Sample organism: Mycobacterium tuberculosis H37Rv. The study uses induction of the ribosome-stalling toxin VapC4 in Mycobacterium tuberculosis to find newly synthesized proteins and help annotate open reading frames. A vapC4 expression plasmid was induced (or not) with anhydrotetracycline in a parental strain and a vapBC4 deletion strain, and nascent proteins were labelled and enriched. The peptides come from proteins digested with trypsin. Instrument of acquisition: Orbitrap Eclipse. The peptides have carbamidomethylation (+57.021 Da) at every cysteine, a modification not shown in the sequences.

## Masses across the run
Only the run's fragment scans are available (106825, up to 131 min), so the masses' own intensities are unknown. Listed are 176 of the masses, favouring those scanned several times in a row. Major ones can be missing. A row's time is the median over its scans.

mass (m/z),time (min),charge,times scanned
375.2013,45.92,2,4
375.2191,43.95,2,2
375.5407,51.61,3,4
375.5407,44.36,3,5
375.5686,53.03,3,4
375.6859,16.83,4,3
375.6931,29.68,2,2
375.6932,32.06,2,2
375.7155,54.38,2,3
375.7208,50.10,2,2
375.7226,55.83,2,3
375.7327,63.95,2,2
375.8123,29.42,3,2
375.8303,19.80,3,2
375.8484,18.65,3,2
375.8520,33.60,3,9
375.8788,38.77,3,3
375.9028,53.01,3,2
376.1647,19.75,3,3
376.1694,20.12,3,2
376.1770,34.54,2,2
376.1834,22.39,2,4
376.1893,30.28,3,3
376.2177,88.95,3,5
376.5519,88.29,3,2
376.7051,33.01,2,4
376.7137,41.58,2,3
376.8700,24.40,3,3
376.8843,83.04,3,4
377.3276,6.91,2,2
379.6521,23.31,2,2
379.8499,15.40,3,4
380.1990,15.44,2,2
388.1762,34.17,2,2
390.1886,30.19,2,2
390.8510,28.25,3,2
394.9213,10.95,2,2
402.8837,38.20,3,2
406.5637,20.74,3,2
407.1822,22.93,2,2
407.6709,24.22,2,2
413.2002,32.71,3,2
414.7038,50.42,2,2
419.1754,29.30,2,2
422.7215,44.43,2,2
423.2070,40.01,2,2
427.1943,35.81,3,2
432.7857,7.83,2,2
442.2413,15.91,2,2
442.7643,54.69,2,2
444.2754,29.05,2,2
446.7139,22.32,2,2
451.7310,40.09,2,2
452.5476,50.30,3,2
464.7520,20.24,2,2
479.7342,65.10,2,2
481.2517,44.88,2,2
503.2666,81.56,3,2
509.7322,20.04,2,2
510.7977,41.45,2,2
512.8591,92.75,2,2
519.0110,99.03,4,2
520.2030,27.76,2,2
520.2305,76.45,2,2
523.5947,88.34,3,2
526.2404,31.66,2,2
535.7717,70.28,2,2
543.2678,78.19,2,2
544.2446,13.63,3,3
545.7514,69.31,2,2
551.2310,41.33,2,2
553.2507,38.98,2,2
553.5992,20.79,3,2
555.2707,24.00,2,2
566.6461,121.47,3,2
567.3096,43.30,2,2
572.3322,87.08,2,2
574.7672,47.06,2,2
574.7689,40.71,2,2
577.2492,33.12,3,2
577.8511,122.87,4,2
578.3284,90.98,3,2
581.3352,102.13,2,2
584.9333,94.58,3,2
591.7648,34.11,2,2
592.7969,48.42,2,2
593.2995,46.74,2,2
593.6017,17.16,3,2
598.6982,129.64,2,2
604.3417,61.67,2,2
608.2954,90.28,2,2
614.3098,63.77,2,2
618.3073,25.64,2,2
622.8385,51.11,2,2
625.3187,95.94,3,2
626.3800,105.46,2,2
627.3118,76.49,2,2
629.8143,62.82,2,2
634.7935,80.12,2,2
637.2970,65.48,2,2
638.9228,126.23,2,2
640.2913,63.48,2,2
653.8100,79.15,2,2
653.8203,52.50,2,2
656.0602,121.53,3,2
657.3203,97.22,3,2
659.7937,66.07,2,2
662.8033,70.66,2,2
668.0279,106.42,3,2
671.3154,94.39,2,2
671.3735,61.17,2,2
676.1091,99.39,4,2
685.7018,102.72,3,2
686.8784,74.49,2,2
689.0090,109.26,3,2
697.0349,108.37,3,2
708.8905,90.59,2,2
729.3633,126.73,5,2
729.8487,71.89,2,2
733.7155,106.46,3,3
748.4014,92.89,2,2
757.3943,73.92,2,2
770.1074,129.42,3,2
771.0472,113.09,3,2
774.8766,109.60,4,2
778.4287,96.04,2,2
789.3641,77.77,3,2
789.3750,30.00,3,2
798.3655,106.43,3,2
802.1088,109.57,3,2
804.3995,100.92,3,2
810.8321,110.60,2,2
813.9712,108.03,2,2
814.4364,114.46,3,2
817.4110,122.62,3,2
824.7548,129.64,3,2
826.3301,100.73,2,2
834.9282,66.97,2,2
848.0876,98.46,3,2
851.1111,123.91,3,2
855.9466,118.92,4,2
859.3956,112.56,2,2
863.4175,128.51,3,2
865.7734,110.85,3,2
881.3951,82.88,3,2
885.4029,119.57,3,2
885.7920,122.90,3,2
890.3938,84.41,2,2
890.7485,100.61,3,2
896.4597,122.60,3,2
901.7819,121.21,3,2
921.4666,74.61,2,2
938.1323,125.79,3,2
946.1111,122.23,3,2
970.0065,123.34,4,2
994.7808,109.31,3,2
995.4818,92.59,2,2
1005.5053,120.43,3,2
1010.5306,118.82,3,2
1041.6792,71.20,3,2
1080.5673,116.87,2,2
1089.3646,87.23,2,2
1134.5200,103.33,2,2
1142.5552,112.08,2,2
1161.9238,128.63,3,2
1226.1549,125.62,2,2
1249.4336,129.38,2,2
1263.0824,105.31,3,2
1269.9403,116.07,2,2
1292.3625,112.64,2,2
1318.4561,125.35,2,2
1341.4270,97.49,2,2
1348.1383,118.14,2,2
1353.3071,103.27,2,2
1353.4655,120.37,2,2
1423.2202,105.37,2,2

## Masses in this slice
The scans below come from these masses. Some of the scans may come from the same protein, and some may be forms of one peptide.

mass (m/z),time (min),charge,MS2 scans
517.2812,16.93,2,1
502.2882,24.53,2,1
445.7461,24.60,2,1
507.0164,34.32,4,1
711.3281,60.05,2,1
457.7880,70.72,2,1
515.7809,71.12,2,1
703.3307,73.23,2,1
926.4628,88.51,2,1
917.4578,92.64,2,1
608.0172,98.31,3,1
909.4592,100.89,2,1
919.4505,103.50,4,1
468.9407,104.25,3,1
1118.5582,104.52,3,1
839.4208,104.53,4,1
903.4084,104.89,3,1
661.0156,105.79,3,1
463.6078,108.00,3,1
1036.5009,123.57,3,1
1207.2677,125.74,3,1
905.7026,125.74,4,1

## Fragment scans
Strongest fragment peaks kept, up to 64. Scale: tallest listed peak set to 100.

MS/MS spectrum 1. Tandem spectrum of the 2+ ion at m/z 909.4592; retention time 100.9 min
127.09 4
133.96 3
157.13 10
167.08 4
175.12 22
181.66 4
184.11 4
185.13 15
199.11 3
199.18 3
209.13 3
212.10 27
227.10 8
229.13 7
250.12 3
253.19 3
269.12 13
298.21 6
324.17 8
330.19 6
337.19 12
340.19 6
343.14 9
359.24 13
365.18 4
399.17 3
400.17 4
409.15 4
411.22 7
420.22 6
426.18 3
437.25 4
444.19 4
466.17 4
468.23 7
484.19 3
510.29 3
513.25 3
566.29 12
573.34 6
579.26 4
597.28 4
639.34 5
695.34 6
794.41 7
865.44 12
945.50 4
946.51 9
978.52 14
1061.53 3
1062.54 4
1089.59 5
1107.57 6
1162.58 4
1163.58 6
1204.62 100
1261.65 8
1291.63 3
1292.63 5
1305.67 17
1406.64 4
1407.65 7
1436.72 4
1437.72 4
Suggested sequence: LGPNMTPELAVEYVER - confident, 99%
Identified fragments: 1204.62 (y10), 212.10 (int PN), 175.12 (y1), 1305.67 (y11), 978.52 (y8), 269.12 (int GPN), 566.29 (y4), 865.44 (y7), 343.14 (int PNM), 227.10 (int PE), 794.41 (y6), 411.22 (int PELA), 340.19 (int PEL), 695.34 (y5), 1107.57 (y9), 639.34 (int PELAVE), 184.11 (int PN-CO), 400.17 (int GPNM), 1437.72 (y12 isotope), 365.18 (b4-NH3), 444.19 (int PNMT), 1436.72 (y12), 513.25 (b5), 510.29 (int PELAV), 199.11 (int TP)
Looks chimeric with: IAILDETDSGLDVDALR [z=2] - 185.13 (b2), 298.21 (b3), 359.24 (y3), 573.34 (y5), 945.50 (y9)

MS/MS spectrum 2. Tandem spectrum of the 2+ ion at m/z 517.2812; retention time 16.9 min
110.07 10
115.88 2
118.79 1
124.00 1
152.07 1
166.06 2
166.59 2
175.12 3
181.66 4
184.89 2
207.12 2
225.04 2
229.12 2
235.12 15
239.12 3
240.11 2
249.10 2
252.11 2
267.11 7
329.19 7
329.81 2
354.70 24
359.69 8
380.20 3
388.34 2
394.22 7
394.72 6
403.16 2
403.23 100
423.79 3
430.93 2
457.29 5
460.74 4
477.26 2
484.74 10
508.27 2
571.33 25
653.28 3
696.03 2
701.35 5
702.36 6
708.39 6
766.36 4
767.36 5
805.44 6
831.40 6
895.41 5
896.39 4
Suggested sequence: LDPHNKPGR - confident, 99%
Identified fragments: 403.23 (y7²⁺), 571.33 (y5), 354.70 (y6²⁺), 235.12 (int PH), 110.07 (Imm-H), 329.19 (y3), 394.72 (y7-NH3²⁺), 708.39 (y6), 805.44 (y7), 457.29 (y4), 460.74 (y8²⁺), 175.12 (y1), 252.11 (int HN), 508.27 (prec-H2O²⁺), 229.12 (b2), 207.12 (int PH-CO)

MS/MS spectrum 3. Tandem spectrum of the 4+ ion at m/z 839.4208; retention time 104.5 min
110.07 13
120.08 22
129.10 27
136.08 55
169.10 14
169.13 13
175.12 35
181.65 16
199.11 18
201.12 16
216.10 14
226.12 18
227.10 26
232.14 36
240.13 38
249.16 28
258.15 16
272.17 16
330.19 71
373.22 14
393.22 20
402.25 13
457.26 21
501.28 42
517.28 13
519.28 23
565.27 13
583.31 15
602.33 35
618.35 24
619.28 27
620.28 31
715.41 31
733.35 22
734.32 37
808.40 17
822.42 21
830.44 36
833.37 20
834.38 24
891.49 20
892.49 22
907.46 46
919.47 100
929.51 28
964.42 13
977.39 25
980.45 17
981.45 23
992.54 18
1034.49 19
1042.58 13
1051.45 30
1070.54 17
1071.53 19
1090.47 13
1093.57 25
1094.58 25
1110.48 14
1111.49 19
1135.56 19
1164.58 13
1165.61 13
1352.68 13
Suggested sequence: SQLGDHVAVYLDAGPSEQQAGSTIVDLTGATPR isolated at M+1 - fairly confident, 85% or something else - doubtful, 15%
Identified fragments: 136.08 (Imm-Y), 907.46 (b9), 501.28 (y5), 830.44 (y8), 602.33 (y6), 175.12 (y1), 715.41 (y7), 620.28 (b6-H2O), 929.51 (y9), 226.12 (int AGP), 808.40 (b8), 1070.54 (b10), 272.17 (y2), 583.31 (b11-H2O²⁺), 373.22 (y3), 216.10 (b2), 110.07 (Imm-H), 1165.61 (b11-H2O), 1042.58 (y10)

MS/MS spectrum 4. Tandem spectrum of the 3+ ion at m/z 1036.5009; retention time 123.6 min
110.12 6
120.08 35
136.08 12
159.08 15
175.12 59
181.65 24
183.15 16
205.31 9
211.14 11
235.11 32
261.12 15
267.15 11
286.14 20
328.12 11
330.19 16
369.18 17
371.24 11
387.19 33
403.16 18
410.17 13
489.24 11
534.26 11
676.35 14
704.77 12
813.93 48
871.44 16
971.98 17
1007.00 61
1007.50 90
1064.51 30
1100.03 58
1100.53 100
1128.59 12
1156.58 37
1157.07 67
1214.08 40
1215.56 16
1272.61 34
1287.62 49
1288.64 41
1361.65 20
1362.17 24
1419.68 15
Suggested sequence: TGIDFFDIADAAEDVVRPAMPAECLLDR - fairly confident, 90%
Identified fragments: 1100.53 (y20²⁺ isotope), 1007.50 (y18²⁺ isotope), 1157.07 (y21²⁺ isotope), 1007.00 (y18²⁺), 175.12 (y1), 1100.03 (y20²⁺), 1287.62 (y23²⁺), 813.93 (y14²⁺), 1214.08 (y22²⁺), 1156.58 (y21²⁺), 120.08 (Imm-F), 1272.61 (y11), 387.19 (b4), 1064.51 (y19²⁺), 286.14 (int GID), 369.18 (b4-H2O), 871.44 (y15²⁺), 159.08 (b2), 676.35 (y5), 534.26 (b5)

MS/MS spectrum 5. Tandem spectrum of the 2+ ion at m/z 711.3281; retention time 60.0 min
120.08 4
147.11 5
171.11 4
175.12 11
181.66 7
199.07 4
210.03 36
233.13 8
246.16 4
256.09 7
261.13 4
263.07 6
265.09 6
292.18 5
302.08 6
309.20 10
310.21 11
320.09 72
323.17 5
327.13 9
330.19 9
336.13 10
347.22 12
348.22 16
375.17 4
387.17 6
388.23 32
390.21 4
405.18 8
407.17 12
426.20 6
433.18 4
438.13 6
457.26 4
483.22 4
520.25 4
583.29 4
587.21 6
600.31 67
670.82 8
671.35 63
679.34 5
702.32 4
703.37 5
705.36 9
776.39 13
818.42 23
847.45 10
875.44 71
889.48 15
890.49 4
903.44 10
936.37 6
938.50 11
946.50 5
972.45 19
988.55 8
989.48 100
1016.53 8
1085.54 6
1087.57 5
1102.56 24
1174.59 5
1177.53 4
Suggested sequence: GDM[+15.9949]INGFAPDAAAR - confident, 99%
Identified fragments: 989.48 (y10), 320.09 (b3), 875.44 (y9), 600.31 (y6), 671.35 (y7), 388.23 (y4), 1102.56 (y11), 818.42 (y8), 972.45 (y10-NH3), 175.12 (y1), 233.13 (int M[+15.9949]I-CO), 405.18 (a4), 256.09 (b3-CH4SO), 1085.54 (y11-NH3), 263.07 (int DM[+15.9949]), 302.08 (b3-H2O), 587.21 (b6-NH3), 426.20 (int PDAAA), 583.29 (y6-NH3), 246.16 (y2), 483.22 (b5-CH4SO), 702.32 (prec-H2O²⁺), 261.13 (int M[+15.9949]I), 375.17 (int M[+15.9949]IN), 120.08 (Imm-F), 433.18 (b4)

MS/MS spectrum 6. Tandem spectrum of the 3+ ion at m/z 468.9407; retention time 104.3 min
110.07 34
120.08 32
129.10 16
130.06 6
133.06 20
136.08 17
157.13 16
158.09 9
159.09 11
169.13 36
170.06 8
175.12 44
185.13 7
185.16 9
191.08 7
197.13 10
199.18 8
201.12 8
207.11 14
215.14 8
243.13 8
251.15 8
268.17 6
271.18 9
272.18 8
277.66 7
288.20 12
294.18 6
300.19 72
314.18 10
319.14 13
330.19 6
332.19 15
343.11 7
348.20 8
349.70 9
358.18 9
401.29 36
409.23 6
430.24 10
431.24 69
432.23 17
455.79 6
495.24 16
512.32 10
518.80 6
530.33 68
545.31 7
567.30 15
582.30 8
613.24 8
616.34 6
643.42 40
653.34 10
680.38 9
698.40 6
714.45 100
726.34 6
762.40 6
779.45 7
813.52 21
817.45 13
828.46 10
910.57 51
Suggested sequence: M[+15.9949]PLHPVAIELLR - confident, 99%
Identified fragments: 714.45 (y6), 431.24 (b4-CH4SO), 530.33 (y4), 910.57 (y8), 175.12 (y1), 643.42 (y5), 401.29 (y3), 169.13 (int PV-CO), 110.07 (Imm-H), 813.52 (y7), 495.24 (b4), 157.13 (int AI-CO), 288.20 (y2), 197.13 (int PV), 512.32 (y4-H2O), 358.18 (b3), 158.09 (y1-NH3), 271.18 (y2-NH3), 251.15 (int LH), 348.20 (int PLH), 243.13 (int IE), 215.14 (int IE-CO), 185.13 (int AI), 698.40 (b7-CH4SO), 268.17 (int PVA), 455.79 (y8²⁺), 294.18 (b3-CH4SO), 762.40 (b7)

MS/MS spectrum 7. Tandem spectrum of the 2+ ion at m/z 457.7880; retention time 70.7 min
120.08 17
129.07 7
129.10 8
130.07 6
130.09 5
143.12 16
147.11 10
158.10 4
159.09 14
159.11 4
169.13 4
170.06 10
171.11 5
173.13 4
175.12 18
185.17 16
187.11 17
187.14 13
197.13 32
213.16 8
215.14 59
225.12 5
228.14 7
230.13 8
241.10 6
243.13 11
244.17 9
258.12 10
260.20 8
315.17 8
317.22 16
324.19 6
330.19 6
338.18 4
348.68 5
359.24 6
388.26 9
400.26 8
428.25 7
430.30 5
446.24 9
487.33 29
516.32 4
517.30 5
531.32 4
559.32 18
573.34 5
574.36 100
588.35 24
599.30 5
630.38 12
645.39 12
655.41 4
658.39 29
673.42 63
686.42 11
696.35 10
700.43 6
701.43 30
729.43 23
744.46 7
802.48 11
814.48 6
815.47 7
Suggested sequence: GIVSAVGAIK - fairly confident, 90%
Identified fragments: 487.33 (y5), 143.12 (a2), 645.39 (y7), 147.11 (y1), 244.17 (y5²⁺), 388.26 (y4), 129.10 (y1-H2O), 260.20 (y2), 400.26 (a5), 428.25 (b5), 744.46 (y8), 171.11 (b2), 130.09 (y1-NH3)
Looks chimeric with: WAVLAAER [z=2] - 175.12 (y1), 258.12 (b2), 446.24 (y4), 559.32 (y5), 658.39 (y6), 729.43 (y7)

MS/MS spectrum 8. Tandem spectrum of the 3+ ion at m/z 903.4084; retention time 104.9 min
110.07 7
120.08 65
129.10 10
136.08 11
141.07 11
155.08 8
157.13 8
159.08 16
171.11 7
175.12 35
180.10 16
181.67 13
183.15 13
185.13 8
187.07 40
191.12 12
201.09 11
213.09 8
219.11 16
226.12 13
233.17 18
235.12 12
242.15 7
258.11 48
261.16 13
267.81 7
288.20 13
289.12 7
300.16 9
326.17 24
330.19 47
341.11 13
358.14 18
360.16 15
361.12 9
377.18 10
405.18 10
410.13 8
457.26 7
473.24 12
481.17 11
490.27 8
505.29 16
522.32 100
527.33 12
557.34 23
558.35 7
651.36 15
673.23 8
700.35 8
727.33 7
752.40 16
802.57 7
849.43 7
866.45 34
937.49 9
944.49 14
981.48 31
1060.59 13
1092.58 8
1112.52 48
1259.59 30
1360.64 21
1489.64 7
Suggested sequence: GEAFLLQGGDCAETFMDNTEPHIR - confident, 99%
Identified fragments: 522.32 (y4), 120.08 (Imm-F), 258.11 (b3), 1112.52 (y9), 187.07 (b2), 175.12 (y1), 866.45 (y7), 981.48 (y8), 1259.59 (y10), 1360.64 (y11), 233.17 (int FL-CO), 358.14 (int QGGD), 505.29 (y4-NH3), 752.40 (y6), 219.11 (int AF), 159.08 (a2), 651.36 (y5), 261.16 (int FL), 288.20 (y2), 191.12 (int AF-CO), 235.12 (int PH), 201.09 (int EA), 377.18 (a4), 405.18 (b4), 361.12 (int CAE), 110.07 (Imm-H), 242.15 (int LQ)

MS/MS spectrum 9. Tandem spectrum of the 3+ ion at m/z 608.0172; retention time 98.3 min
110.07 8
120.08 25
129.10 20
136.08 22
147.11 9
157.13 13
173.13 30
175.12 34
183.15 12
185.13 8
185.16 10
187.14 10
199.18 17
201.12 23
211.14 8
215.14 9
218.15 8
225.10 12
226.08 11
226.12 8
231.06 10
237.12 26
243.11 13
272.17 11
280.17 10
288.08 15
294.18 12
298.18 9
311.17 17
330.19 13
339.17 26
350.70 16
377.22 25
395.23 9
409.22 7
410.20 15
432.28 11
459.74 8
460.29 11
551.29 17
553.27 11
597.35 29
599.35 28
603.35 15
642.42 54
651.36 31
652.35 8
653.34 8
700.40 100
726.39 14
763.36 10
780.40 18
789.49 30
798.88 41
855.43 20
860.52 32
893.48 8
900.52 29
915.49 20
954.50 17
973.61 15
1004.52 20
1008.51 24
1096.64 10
Suggested sequence: TVLESVPPVTVPSEIVR - fairly confident, 90%
Identified fragments: 700.40 (y6), 175.12 (y1), 173.13 (a2), 597.35 (y11²⁺), 900.52 (y8), 201.12 (b2), 350.70 (y6²⁺), 603.35 (y5), 294.18 (int VPP), 1096.64 (y10), 280.17 (int PVT-H2O), 395.23 (int PPVT), 298.18 (int PVT)

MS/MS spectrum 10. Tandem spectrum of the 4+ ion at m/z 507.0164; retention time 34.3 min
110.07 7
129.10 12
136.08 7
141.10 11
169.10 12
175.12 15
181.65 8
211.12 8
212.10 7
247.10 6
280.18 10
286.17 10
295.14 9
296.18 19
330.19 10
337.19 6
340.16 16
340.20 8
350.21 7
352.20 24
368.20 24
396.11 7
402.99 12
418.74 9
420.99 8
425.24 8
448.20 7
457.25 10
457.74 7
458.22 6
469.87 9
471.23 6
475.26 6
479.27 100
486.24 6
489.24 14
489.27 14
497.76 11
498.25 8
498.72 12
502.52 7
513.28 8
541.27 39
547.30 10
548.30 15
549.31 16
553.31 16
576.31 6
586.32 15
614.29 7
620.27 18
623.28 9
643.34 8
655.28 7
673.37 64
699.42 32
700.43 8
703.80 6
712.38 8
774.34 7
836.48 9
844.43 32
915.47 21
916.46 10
Suggested sequence: ARPSEPTNPTHHPISQVR isolated at M+1 - fairly confident, 90%
Identified fragments: 541.27 (b5), 699.42 (y6), 175.12 (y1), 586.32 (y10²⁺), 916.46 (b17-H2O²⁺), 836.48 (y7), 418.74 (y7²⁺), 643.34 (y11²⁺), 513.28 (a5), 211.12 (b2-NH3), 110.07 (Imm-H), 350.21 (y6²⁺), 502.52 (prec-NH3⁴⁺)

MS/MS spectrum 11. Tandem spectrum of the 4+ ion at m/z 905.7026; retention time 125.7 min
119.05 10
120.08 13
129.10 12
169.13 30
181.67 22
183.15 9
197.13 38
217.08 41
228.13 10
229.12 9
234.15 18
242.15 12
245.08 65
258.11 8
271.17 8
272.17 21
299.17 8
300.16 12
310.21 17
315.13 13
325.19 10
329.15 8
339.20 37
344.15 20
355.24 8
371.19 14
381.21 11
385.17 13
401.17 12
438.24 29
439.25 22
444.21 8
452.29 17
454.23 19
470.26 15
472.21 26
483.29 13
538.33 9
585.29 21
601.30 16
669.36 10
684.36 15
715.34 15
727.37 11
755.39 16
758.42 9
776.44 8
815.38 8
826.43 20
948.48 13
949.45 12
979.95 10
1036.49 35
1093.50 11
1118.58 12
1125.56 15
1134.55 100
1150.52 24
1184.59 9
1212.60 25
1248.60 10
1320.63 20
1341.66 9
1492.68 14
Suggested sequence: DEVGAIVAALDAAGVPVIEVTHGDGLGGSSFNYGFSK - confident, 99%
Identified fragments: 1134.55 (y22²⁺), 245.08 (b2), 217.08 (a2), 197.13 (int VP), 1036.49 (y9), 169.13 (int VP-CO), 438.24 (y4), 472.21 (b5), 1212.60 (y24²⁺), 1150.52 (y11), 439.25 (int PVIE), 585.29 (b6), 344.15 (b3), 826.43 (b9), 1320.63 (y13), 234.15 (y2), 310.21 (int PVI), 601.30 (y5), 755.39 (b8), 684.36 (b7), 715.34 (y6), 1492.68 (y15), 371.19 (int AALD), 315.13 (int DAAG), 120.08 (Imm-F), 129.10 (y1-H2O), 242.15 (int GAI), 300.16 (int ALD), 949.45 (y8), 401.17 (b4), 381.21 (y3), 1093.50 (y10), 979.95 (y19²⁺), 325.19 (int AGVP), 538.33 (int PVIEV), 229.12 (int EV), 355.24 (int AIVA), 815.38 (y16²⁺), 444.21 (a5), 299.17 (int AAGV), 258.11 (int DAA)

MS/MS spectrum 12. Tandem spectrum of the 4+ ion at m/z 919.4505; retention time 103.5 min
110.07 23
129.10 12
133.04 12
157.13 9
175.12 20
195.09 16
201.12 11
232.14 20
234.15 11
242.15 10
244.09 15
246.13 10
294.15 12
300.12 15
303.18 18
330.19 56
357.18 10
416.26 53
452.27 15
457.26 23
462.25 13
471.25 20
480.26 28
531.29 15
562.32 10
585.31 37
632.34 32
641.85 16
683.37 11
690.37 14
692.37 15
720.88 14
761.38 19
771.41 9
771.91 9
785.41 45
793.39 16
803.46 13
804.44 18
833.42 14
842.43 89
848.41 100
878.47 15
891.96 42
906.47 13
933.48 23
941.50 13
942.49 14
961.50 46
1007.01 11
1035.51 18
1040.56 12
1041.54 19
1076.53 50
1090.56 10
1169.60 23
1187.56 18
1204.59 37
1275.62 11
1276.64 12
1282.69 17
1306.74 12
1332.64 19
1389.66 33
Suggested sequence: ALGTHPGGIHVEITGENVTECLGGAQDISETDLAGR - confident, 99%
Identified fragments: 848.41 (y8), 842.43 (b17²⁺), 416.26 (y4), 1076.53 (y10), 961.50 (y9), 785.41 (b16²⁺), 891.96 (b18²⁺), 1204.59 (y11), 585.31 (b12²⁺), 1389.66 (y14), 632.34 (y6), 480.26 (b5), 110.07 (Imm-H), 933.48 (b19-H2O²⁺), 1169.60 (b12), 471.25 (b10²⁺), 232.14 (y2), 175.12 (y1), 1332.64 (y13), 761.38 (y7), 804.44 (b9), 1187.56 (y11-NH3), 303.18 (y3), 1282.69 (b13), 641.85 (b13²⁺), 244.09 (int EN), 531.29 (y5), 692.37 (b14²⁺), 452.27 (a5), 833.42 (b17-H2O²⁺), 942.49 (b19²⁺), 720.88 (b15²⁺), 941.50 (b10), 462.25 (b5-H2O), 1040.56 (b11), 133.04 (Imm-C(cam)), 1007.01 (b20²⁺), 1275.62 (y12), 201.12 (int VT), 683.37 (b14-H2O²⁺), 357.18 (int QDI), 242.15 (b3), 157.13 (a2)

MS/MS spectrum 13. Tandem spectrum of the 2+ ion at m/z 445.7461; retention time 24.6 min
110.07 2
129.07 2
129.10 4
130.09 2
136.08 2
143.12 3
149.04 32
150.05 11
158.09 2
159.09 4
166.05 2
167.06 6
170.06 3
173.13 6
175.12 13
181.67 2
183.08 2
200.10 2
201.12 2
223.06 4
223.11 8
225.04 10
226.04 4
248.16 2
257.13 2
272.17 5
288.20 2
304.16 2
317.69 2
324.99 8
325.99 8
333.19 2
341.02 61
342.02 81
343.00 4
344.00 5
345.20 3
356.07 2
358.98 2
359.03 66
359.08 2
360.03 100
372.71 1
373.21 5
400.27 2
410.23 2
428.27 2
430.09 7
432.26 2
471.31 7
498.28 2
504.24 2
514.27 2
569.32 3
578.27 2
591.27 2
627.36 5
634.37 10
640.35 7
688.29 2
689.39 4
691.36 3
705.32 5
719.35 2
Suggested sequence: AGQYAKPR - fairly confident, 90%
Identified fragments: 175.12 (y1), 634.37 (y5), 471.31 (y4), 373.21 (y6-NH3²⁺), 272.17 (y2), 410.23 (y7²⁺), 158.09 (y1-NH3), 257.13 (b3), 400.27 (y3), 129.07 (b2), 136.08 (Imm-Y), 317.69 (y5²⁺)

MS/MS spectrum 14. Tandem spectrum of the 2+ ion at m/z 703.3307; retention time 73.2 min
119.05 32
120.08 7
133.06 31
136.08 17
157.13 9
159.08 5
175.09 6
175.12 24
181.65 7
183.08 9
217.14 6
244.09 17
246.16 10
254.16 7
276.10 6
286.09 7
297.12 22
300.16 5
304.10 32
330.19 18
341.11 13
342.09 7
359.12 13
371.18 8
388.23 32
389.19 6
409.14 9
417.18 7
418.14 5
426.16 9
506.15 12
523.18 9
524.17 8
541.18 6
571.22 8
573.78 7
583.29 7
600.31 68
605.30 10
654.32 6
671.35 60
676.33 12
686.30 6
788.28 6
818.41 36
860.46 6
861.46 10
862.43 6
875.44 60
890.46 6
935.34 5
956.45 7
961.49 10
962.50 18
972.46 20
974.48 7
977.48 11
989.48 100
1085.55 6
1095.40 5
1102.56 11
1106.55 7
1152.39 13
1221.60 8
Against scan 5, this peptide measures about 15.99 Da lighter. Shared peaks include scan 5's y2, y4, y6, y7, y8, y9, y10 and y11. Shifted by that mass: that scan's b3 to 304.10, b4 to 417.18.
Suggested sequence: GDMINGFAPDAAAR - confident, 99%
Identified fragments: 989.48 (y10), 600.31 (y6), 875.44 (y9), 671.35 (y7), 818.41 (y8), 304.10 (b3), 388.23 (y4), 175.12 (y1), 972.46 (y10-NH3), 1102.56 (y11), 246.16 (y2), 571.22 (b6-NH3), 417.18 (b4), 583.29 (y6-NH3), 120.08 (Imm-F), 286.09 (b3-H2O), 1085.55 (y11-NH3), 389.19 (a4), 654.32 (y7-NH3), 276.10 (a3)

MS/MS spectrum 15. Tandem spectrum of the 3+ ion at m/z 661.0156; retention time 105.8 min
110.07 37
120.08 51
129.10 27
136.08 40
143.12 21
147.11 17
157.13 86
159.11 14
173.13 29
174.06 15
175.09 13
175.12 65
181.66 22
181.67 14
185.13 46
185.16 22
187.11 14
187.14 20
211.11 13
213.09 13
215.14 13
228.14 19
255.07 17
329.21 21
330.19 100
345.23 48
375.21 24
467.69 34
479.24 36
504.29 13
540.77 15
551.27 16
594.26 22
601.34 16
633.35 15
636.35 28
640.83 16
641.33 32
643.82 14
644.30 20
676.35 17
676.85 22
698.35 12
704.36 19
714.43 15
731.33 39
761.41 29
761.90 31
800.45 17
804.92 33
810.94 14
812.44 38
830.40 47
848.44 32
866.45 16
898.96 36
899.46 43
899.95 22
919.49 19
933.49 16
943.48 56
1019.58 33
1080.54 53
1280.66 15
Suggested sequence: ALTSSGLASLHLVHDW[+3.9949]NR - fairly confident, 90%
Identified fragments: 157.13 (a2), 175.12 (y1), 943.48 (y7), 1080.54 (y8), 830.40 (y6), 185.13 (b2), 899.46 (y16²⁺ isotope), 731.33 (y5), 110.07 (Imm-H), 898.96 (y16²⁺), 479.24 (y3), 804.92 (y14²⁺), 848.44 (y15²⁺), 761.41 (y13²⁺), 594.26 (y4), 676.85 (y11²⁺ isotope), 676.35 (y11²⁺), 640.83 (y10²⁺), 1280.66 (y10), 540.77 (y8²⁺)

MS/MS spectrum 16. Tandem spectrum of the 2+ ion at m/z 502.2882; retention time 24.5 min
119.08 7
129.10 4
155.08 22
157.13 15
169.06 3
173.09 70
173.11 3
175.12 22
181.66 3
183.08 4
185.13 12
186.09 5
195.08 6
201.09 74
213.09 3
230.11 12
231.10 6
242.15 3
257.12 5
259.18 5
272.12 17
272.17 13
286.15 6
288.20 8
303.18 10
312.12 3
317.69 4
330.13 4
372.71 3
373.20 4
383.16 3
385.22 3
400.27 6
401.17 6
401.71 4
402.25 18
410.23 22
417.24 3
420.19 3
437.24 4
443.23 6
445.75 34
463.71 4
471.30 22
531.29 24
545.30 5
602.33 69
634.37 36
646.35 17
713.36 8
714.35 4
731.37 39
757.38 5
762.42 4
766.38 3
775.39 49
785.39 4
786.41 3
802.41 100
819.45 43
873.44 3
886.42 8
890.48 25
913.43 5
Against scan 13, the neutral mass is about 113.08 Da heavier. Shared peaks include scan 13's y1, y2, y3, y4, y5, y5²⁺ and y7²⁺. Moved by the same mass: that scan's b2 to 242.15 (b3 here).
Suggested sequence: IAGQYAKPR - confident, 99%
Identified fragments: 819.45 (y7), 634.37 (y5), 445.75 (y8²⁺), 890.48 (y8), 471.30 (y4), 175.12 (y1), 410.23 (y7²⁺), 157.13 (a2), 272.17 (y2), 185.13 (b2), 400.27 (y3), 257.12 (int AGQ), 762.42 (y6), 373.20 (y6-NH3²⁺), 401.71 (y7-NH3²⁺), 317.69 (y5²⁺), 437.24 (y8-NH3²⁺), 420.19 (int AGQY), 242.15 (b3)
Looks chimeric with: AEAEAEVQR [z=2] - 201.09 (b2), 272.12 (b3), 303.18 (y2), 401.17 (b4), 402.25 (y3), 531.29 (y4), 602.33 (y5), 731.37 (y6), 802.41 (y7)

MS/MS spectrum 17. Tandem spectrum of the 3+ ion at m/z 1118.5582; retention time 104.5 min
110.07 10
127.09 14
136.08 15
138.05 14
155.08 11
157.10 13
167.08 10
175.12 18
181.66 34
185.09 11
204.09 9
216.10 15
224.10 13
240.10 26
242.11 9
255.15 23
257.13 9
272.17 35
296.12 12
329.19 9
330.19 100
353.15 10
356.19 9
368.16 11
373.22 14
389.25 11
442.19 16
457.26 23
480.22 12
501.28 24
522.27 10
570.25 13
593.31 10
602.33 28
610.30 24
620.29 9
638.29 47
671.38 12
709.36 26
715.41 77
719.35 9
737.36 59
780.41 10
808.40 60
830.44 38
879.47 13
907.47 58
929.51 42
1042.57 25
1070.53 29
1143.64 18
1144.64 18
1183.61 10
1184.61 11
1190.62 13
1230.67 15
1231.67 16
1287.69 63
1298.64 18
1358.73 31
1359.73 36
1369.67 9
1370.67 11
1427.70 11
Suggested sequence: SQLGDHVAVYLDAGPSEQQAGSTIVDLTGATPR - confident, 99%
Identified fragments: 715.41 (y7), 1287.69 (y13), 808.40 (b8), 737.36 (b7), 907.47 (b9), 638.29 (b6), 929.51 (y9), 830.44 (y8), 1359.73 (y14 isotope), 272.17 (y2), 1358.73 (y14), 1070.53 (b10), 602.33 (y6), 709.36 (a7), 610.30 (a6), 501.28 (y5), 255.15 (y2-NH3), 1144.64 (y11 isotope), 1143.64 (y11), 175.12 (y1), 1298.64 (b12), 442.19 (int PSEQ), 1231.67 (y12 isotope), 136.08 (Imm-Y), 1230.67 (y12), 216.10 (b2), 373.22 (y3), 127.09 (int GP-CO), 157.10 (int PS-CO), 224.10 (int GPS-H2O), 879.47 (a9), 570.25 (int PSEQQ), 155.08 (int GP), 1184.61 (b11 isotope), 1370.67 (b13 isotope), 185.09 (int PS), 110.07 (Imm-H), 1183.61 (b11), 167.08 (int PS-H2O), 780.41 (a8), 356.19 (y3-NH3), 719.35 (b7-H2O), 257.13 (int QQ), 1369.67 (b13), 242.11 (int GPS)

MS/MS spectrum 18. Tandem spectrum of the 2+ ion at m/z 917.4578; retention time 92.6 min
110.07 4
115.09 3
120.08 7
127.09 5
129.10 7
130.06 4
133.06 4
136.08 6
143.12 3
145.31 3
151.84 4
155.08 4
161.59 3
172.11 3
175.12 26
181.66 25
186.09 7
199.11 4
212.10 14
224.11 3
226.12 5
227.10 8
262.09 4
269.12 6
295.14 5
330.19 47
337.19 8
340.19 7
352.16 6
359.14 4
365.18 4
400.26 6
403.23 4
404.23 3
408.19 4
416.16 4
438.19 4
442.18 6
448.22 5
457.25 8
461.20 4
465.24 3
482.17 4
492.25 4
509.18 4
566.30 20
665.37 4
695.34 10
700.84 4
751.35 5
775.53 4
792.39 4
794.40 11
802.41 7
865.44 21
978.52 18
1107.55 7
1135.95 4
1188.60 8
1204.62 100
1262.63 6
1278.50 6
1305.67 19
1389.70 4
Compared with scan 1, this peptide measures about 16.00 Da heavier. Recurring here: scan 1's y1, y4, y5, y6, y7, y8, y10 and y11.
Suggested sequence: LGPNM[+15.9949]TPELAVEYVER - confident, 99%
Identified fragments: 1204.62 (y10), 175.12 (y1), 865.44 (y7), 566.30 (y4), 1305.67 (y11), 978.52 (y8), 212.10 (int PN), 794.40 (y6), 695.34 (y5), 227.10 (int PE), 340.19 (int PEL), 136.08 (Imm-Y), 269.12 (int GPN), 127.09 (int GP-CO), 792.39 (b8-CH4SO), 199.11 (int TP), 155.08 (int GP), 262.09 (int NM[+15.9949]), 403.23 (y3), 365.18 (b4-NH3), 416.16 (int GPNM[+15.9949]), 143.12 (a2)

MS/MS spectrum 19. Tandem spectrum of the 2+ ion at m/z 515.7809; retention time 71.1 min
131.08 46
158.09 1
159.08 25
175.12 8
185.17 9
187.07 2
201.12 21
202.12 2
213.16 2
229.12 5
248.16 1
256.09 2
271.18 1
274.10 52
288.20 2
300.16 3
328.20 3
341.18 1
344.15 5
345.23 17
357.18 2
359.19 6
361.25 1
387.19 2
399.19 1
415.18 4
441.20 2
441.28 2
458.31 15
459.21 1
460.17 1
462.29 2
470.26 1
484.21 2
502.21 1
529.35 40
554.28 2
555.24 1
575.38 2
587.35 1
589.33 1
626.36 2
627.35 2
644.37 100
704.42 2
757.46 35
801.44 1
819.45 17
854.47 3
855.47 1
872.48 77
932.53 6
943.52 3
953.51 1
Suggested sequence: SADIDALGLR - confident, 99%
Identified fragments: 644.37 (y6), 872.48 (y8), 274.10 (b3), 131.08 (a2), 529.35 (y5), 757.46 (y7), 159.08 (b2), 201.12 (int DI-CO), 345.23 (y3), 458.31 (y4), 175.12 (y1), 359.19 (a4), 229.12 (int DI), 344.15 (int DID), 415.18 (int ADID), 328.20 (y3-NH3), 854.47 (y8-H2O), 300.16 (int ADI), 943.52 (y9), 484.21 (b5-H2O), 387.19 (b4), 627.35 (y6-NH3), 256.09 (b3-H2O), 441.28 (y4-NH3), 626.36 (y6-H2O), 288.20 (y2), 187.07 (int AD), 357.18 (int DALG), 158.09 (y1-NH3), 855.47 (y8-NH3), 502.21 (b5), 271.18 (y2-NH3), 555.24 (b6-H2O)
Looks chimeric with: VLDELTLTK [z=2] - 213.16 (b2), 248.16 (y2), 361.25 (y3), 462.29 (y4), 575.38 (y5), 704.42 (y6), 819.45 (y7), 932.53 (y8)

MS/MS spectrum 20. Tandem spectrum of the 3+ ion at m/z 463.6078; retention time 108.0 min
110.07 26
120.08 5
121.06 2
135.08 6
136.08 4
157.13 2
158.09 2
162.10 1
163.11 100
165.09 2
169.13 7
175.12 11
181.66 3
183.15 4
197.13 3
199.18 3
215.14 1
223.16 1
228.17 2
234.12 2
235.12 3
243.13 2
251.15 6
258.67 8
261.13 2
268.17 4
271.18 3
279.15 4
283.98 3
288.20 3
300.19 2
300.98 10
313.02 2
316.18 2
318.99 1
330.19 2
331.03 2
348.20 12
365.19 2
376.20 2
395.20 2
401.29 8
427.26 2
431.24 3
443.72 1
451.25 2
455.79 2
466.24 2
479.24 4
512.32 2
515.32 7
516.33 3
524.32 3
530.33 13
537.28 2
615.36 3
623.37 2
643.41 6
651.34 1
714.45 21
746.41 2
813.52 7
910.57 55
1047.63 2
Compared with scan 6, the neutral mass is about 16.00 Da lighter. The peaks in common include that scan's y2, y3, y4, y5, y6, y7, y8 and y8²⁺. Moved by the same mass: scan 6's b4 to 479.24, b7 to 746.41.
Suggested sequence: MPLHPVAIELLR - confident, 99%
Identified fragments: 910.57 (y8), 110.07 (Imm-H), 714.45 (y6), 530.33 (y4), 348.20 (int PLH), 175.12 (y1), 401.29 (y3), 515.32 (y9-H2O²⁺), 169.13 (int PV-CO), 813.52 (y7), 643.41 (y5), 251.15 (int LH), 268.17 (int PVA), 479.24 (b4), 524.32 (y9²⁺), 615.36 (int PLHPVA), 197.13 (int PV), 235.12 (int HP), 271.18 (y2-NH3), 288.20 (y2), 451.25 (a4), 455.79 (y8²⁺), 512.32 (y4-H2O), 1047.63 (y9), 158.09 (y1-NH3), 243.13 (int IE), 746.41 (b7), 623.37 (int PVAIEL), 427.26 (int AIEL), 215.14 (int IE-CO), 223.16 (int LH-CO)

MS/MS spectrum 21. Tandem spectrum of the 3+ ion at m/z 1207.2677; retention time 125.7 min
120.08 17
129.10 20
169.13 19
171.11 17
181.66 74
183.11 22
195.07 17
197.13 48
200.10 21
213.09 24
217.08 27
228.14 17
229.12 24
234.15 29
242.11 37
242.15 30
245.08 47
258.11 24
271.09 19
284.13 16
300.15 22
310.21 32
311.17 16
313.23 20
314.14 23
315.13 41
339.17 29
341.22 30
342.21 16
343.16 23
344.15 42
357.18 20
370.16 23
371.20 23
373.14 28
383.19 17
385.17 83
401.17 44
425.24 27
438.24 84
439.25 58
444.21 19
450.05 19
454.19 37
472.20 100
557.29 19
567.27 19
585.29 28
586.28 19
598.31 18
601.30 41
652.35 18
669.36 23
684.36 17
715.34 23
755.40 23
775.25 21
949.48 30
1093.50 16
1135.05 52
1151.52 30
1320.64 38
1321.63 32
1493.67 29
The same neutral mass as scan 11, in a different charge state and at about the same time. Shared peaks include scan 11's b6, b7, b8, y2, y4, y5, y6 and y10.
Suggested sequence: DEVGAIVAALDAAGVPVIEVTHGDGLGGSSFNYGFSK - fairly confident, 90%
Identified fragments: 472.20 (b5), 438.24 (y4), 245.08 (b2), 401.17 (b4), 344.15 (b3), 315.13 (int DAAG), 601.30 (y5), 454.19 (b5-H2O), 310.21 (int PVI), 341.22 (int VGAI), 242.15 (int GAI), 234.15 (y2), 585.29 (b6), 217.08 (a2), 258.11 (int DAA), 755.40 (b8), 715.34 (y6), 371.20 (int AALD), 300.15 (int ALD), 200.10 (int AAG), 129.10 (y1-H2O), 357.18 (int EVGA), 557.29 (a6), 567.27 (b6-H2O), 684.36 (b7), 120.08 (Imm-F), 228.14 (int VGA), 1093.50 (y10)

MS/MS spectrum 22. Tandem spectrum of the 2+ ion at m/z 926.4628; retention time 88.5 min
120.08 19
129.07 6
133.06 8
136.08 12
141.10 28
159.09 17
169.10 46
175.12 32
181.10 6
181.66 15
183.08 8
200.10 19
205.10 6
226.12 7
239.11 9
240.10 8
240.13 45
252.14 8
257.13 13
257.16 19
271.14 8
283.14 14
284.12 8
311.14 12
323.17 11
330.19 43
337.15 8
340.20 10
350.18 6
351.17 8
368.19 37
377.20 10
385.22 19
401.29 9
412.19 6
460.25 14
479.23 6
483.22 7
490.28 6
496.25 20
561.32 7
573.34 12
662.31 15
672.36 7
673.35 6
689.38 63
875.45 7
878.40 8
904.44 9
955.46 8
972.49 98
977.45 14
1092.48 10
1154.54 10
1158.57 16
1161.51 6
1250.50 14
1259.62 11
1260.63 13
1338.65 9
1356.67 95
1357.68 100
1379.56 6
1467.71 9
Suggested sequence: PAAQQPTWPADQALAMR - confident, 99%
Identified fragments: 1357.68 (y12 isotope), 972.49 (y9), 1356.67 (y12), 689.38 (y6), 169.10 (b2), 240.13 (b3), 368.19 (b4), 175.12 (y1), 141.10 (a2), 496.25 (b5), 200.10 (int AQ), 159.09 (Imm-W), 1158.57 (y10), 257.13 (int QQ), 1260.63 (y11 isotope), 1259.62 (y11), 340.20 (a4), 377.20 (y3), 1467.71 (y13-NH3), 1338.65 (y12-H2O), 351.17 (b4-NH3), 271.14 (int AAQ), 955.46 (y9-NH3), 284.12 (int PAD), 226.12 (int QP), 672.36 (y6-NH3), 483.22 (int PADQA), 875.45 (y8), 561.32 (y5), 412.19 (int PADQ), 479.23 (b5-NH3), 350.18 (b4-H2O), 490.28 (y4)

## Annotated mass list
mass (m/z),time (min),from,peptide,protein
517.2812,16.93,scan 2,LDPHNKPGR,aroG
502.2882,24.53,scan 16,IAGQYAKPR,aroG
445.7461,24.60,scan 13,AGQYAKPR,aroG
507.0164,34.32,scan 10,ARPSEPTNPTHHPISQVR isolated at M+1,DUF6542 domain-containing protein (O86351)
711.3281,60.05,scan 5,GDM[+15.9949]INGFAPDAAAR,aroG
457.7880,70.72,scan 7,GIVSAVGAIK,Rv1301
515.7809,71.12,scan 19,SADIDALGLR,aroG
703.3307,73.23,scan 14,GDMINGFAPDAAAR,aroG
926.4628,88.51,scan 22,PAAQQPTWPADQALAMR,aroG
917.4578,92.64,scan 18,LGPNM[+15.9949]TPELAVEYVER,aroG
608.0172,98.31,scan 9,TVLESVPPVTVPSEIVR,aroG
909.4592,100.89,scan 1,LGPNMTPELAVEYVER,aroG
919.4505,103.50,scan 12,ALGTHPGGIHVEITGENVTECLGGAQDISETDLAGR,aroG
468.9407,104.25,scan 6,M[+15.9949]PLHPVAIELLR,Rv1301
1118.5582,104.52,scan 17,SQLGDHVAVYLDAGPSEQQAGSTIVDLTGATPR,Rv1301
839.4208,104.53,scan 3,SQLGDHVAVYLDAGPSEQQAGSTIVDLTGATPR isolated at M+1,Rv1301
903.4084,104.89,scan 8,GEAFLLQGGDCAETFMDNTEPHIR,aroG
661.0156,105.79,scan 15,ALTSSGLASLHLVHDW[+3.9949]NR,aroG
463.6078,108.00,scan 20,MPLHPVAIELLR,Rv1301
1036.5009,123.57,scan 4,TGIDFFDIADAAEDVVRPAMPAECLLDR,hsaF
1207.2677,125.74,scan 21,DEVGAIVAALDAAGVPVIEVTHGDGLGGSSFNYGFSK,hsaF
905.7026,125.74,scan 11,DEVGAIVAALDAAGVPVIEVTHGDGLGGSSFNYGFSK,hsaF

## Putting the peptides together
- Scans 1, 2, 5, 8, 9, 12, 13, 14, 15, 16, 18, 19 and 22: 11 peptides of Phospho-2-dehydro-3-deoxyheptonate aldolase AroG (aroG, O53512). These scans cover residues 33-66, 77-100, 127-145, 149-162, 185-202, 307-331 and 400-435 of its 462 residues.
- Scans 3, 6, 7, 17 and 20: 3 peptides of Putative threonylcarbamoyl-AMP synthase (Rv1301, P9WGC9). These scans cover residues 16-25, 123-134 and 160-192 of its 217 residues.
- Scans 4, 11 and 21: 2 peptides of 4-hydroxy-2-oxohexanoate aldolase (hsaF, P9WMK5). These scans cover residues 28-64 and 251-278 of its 346 residues.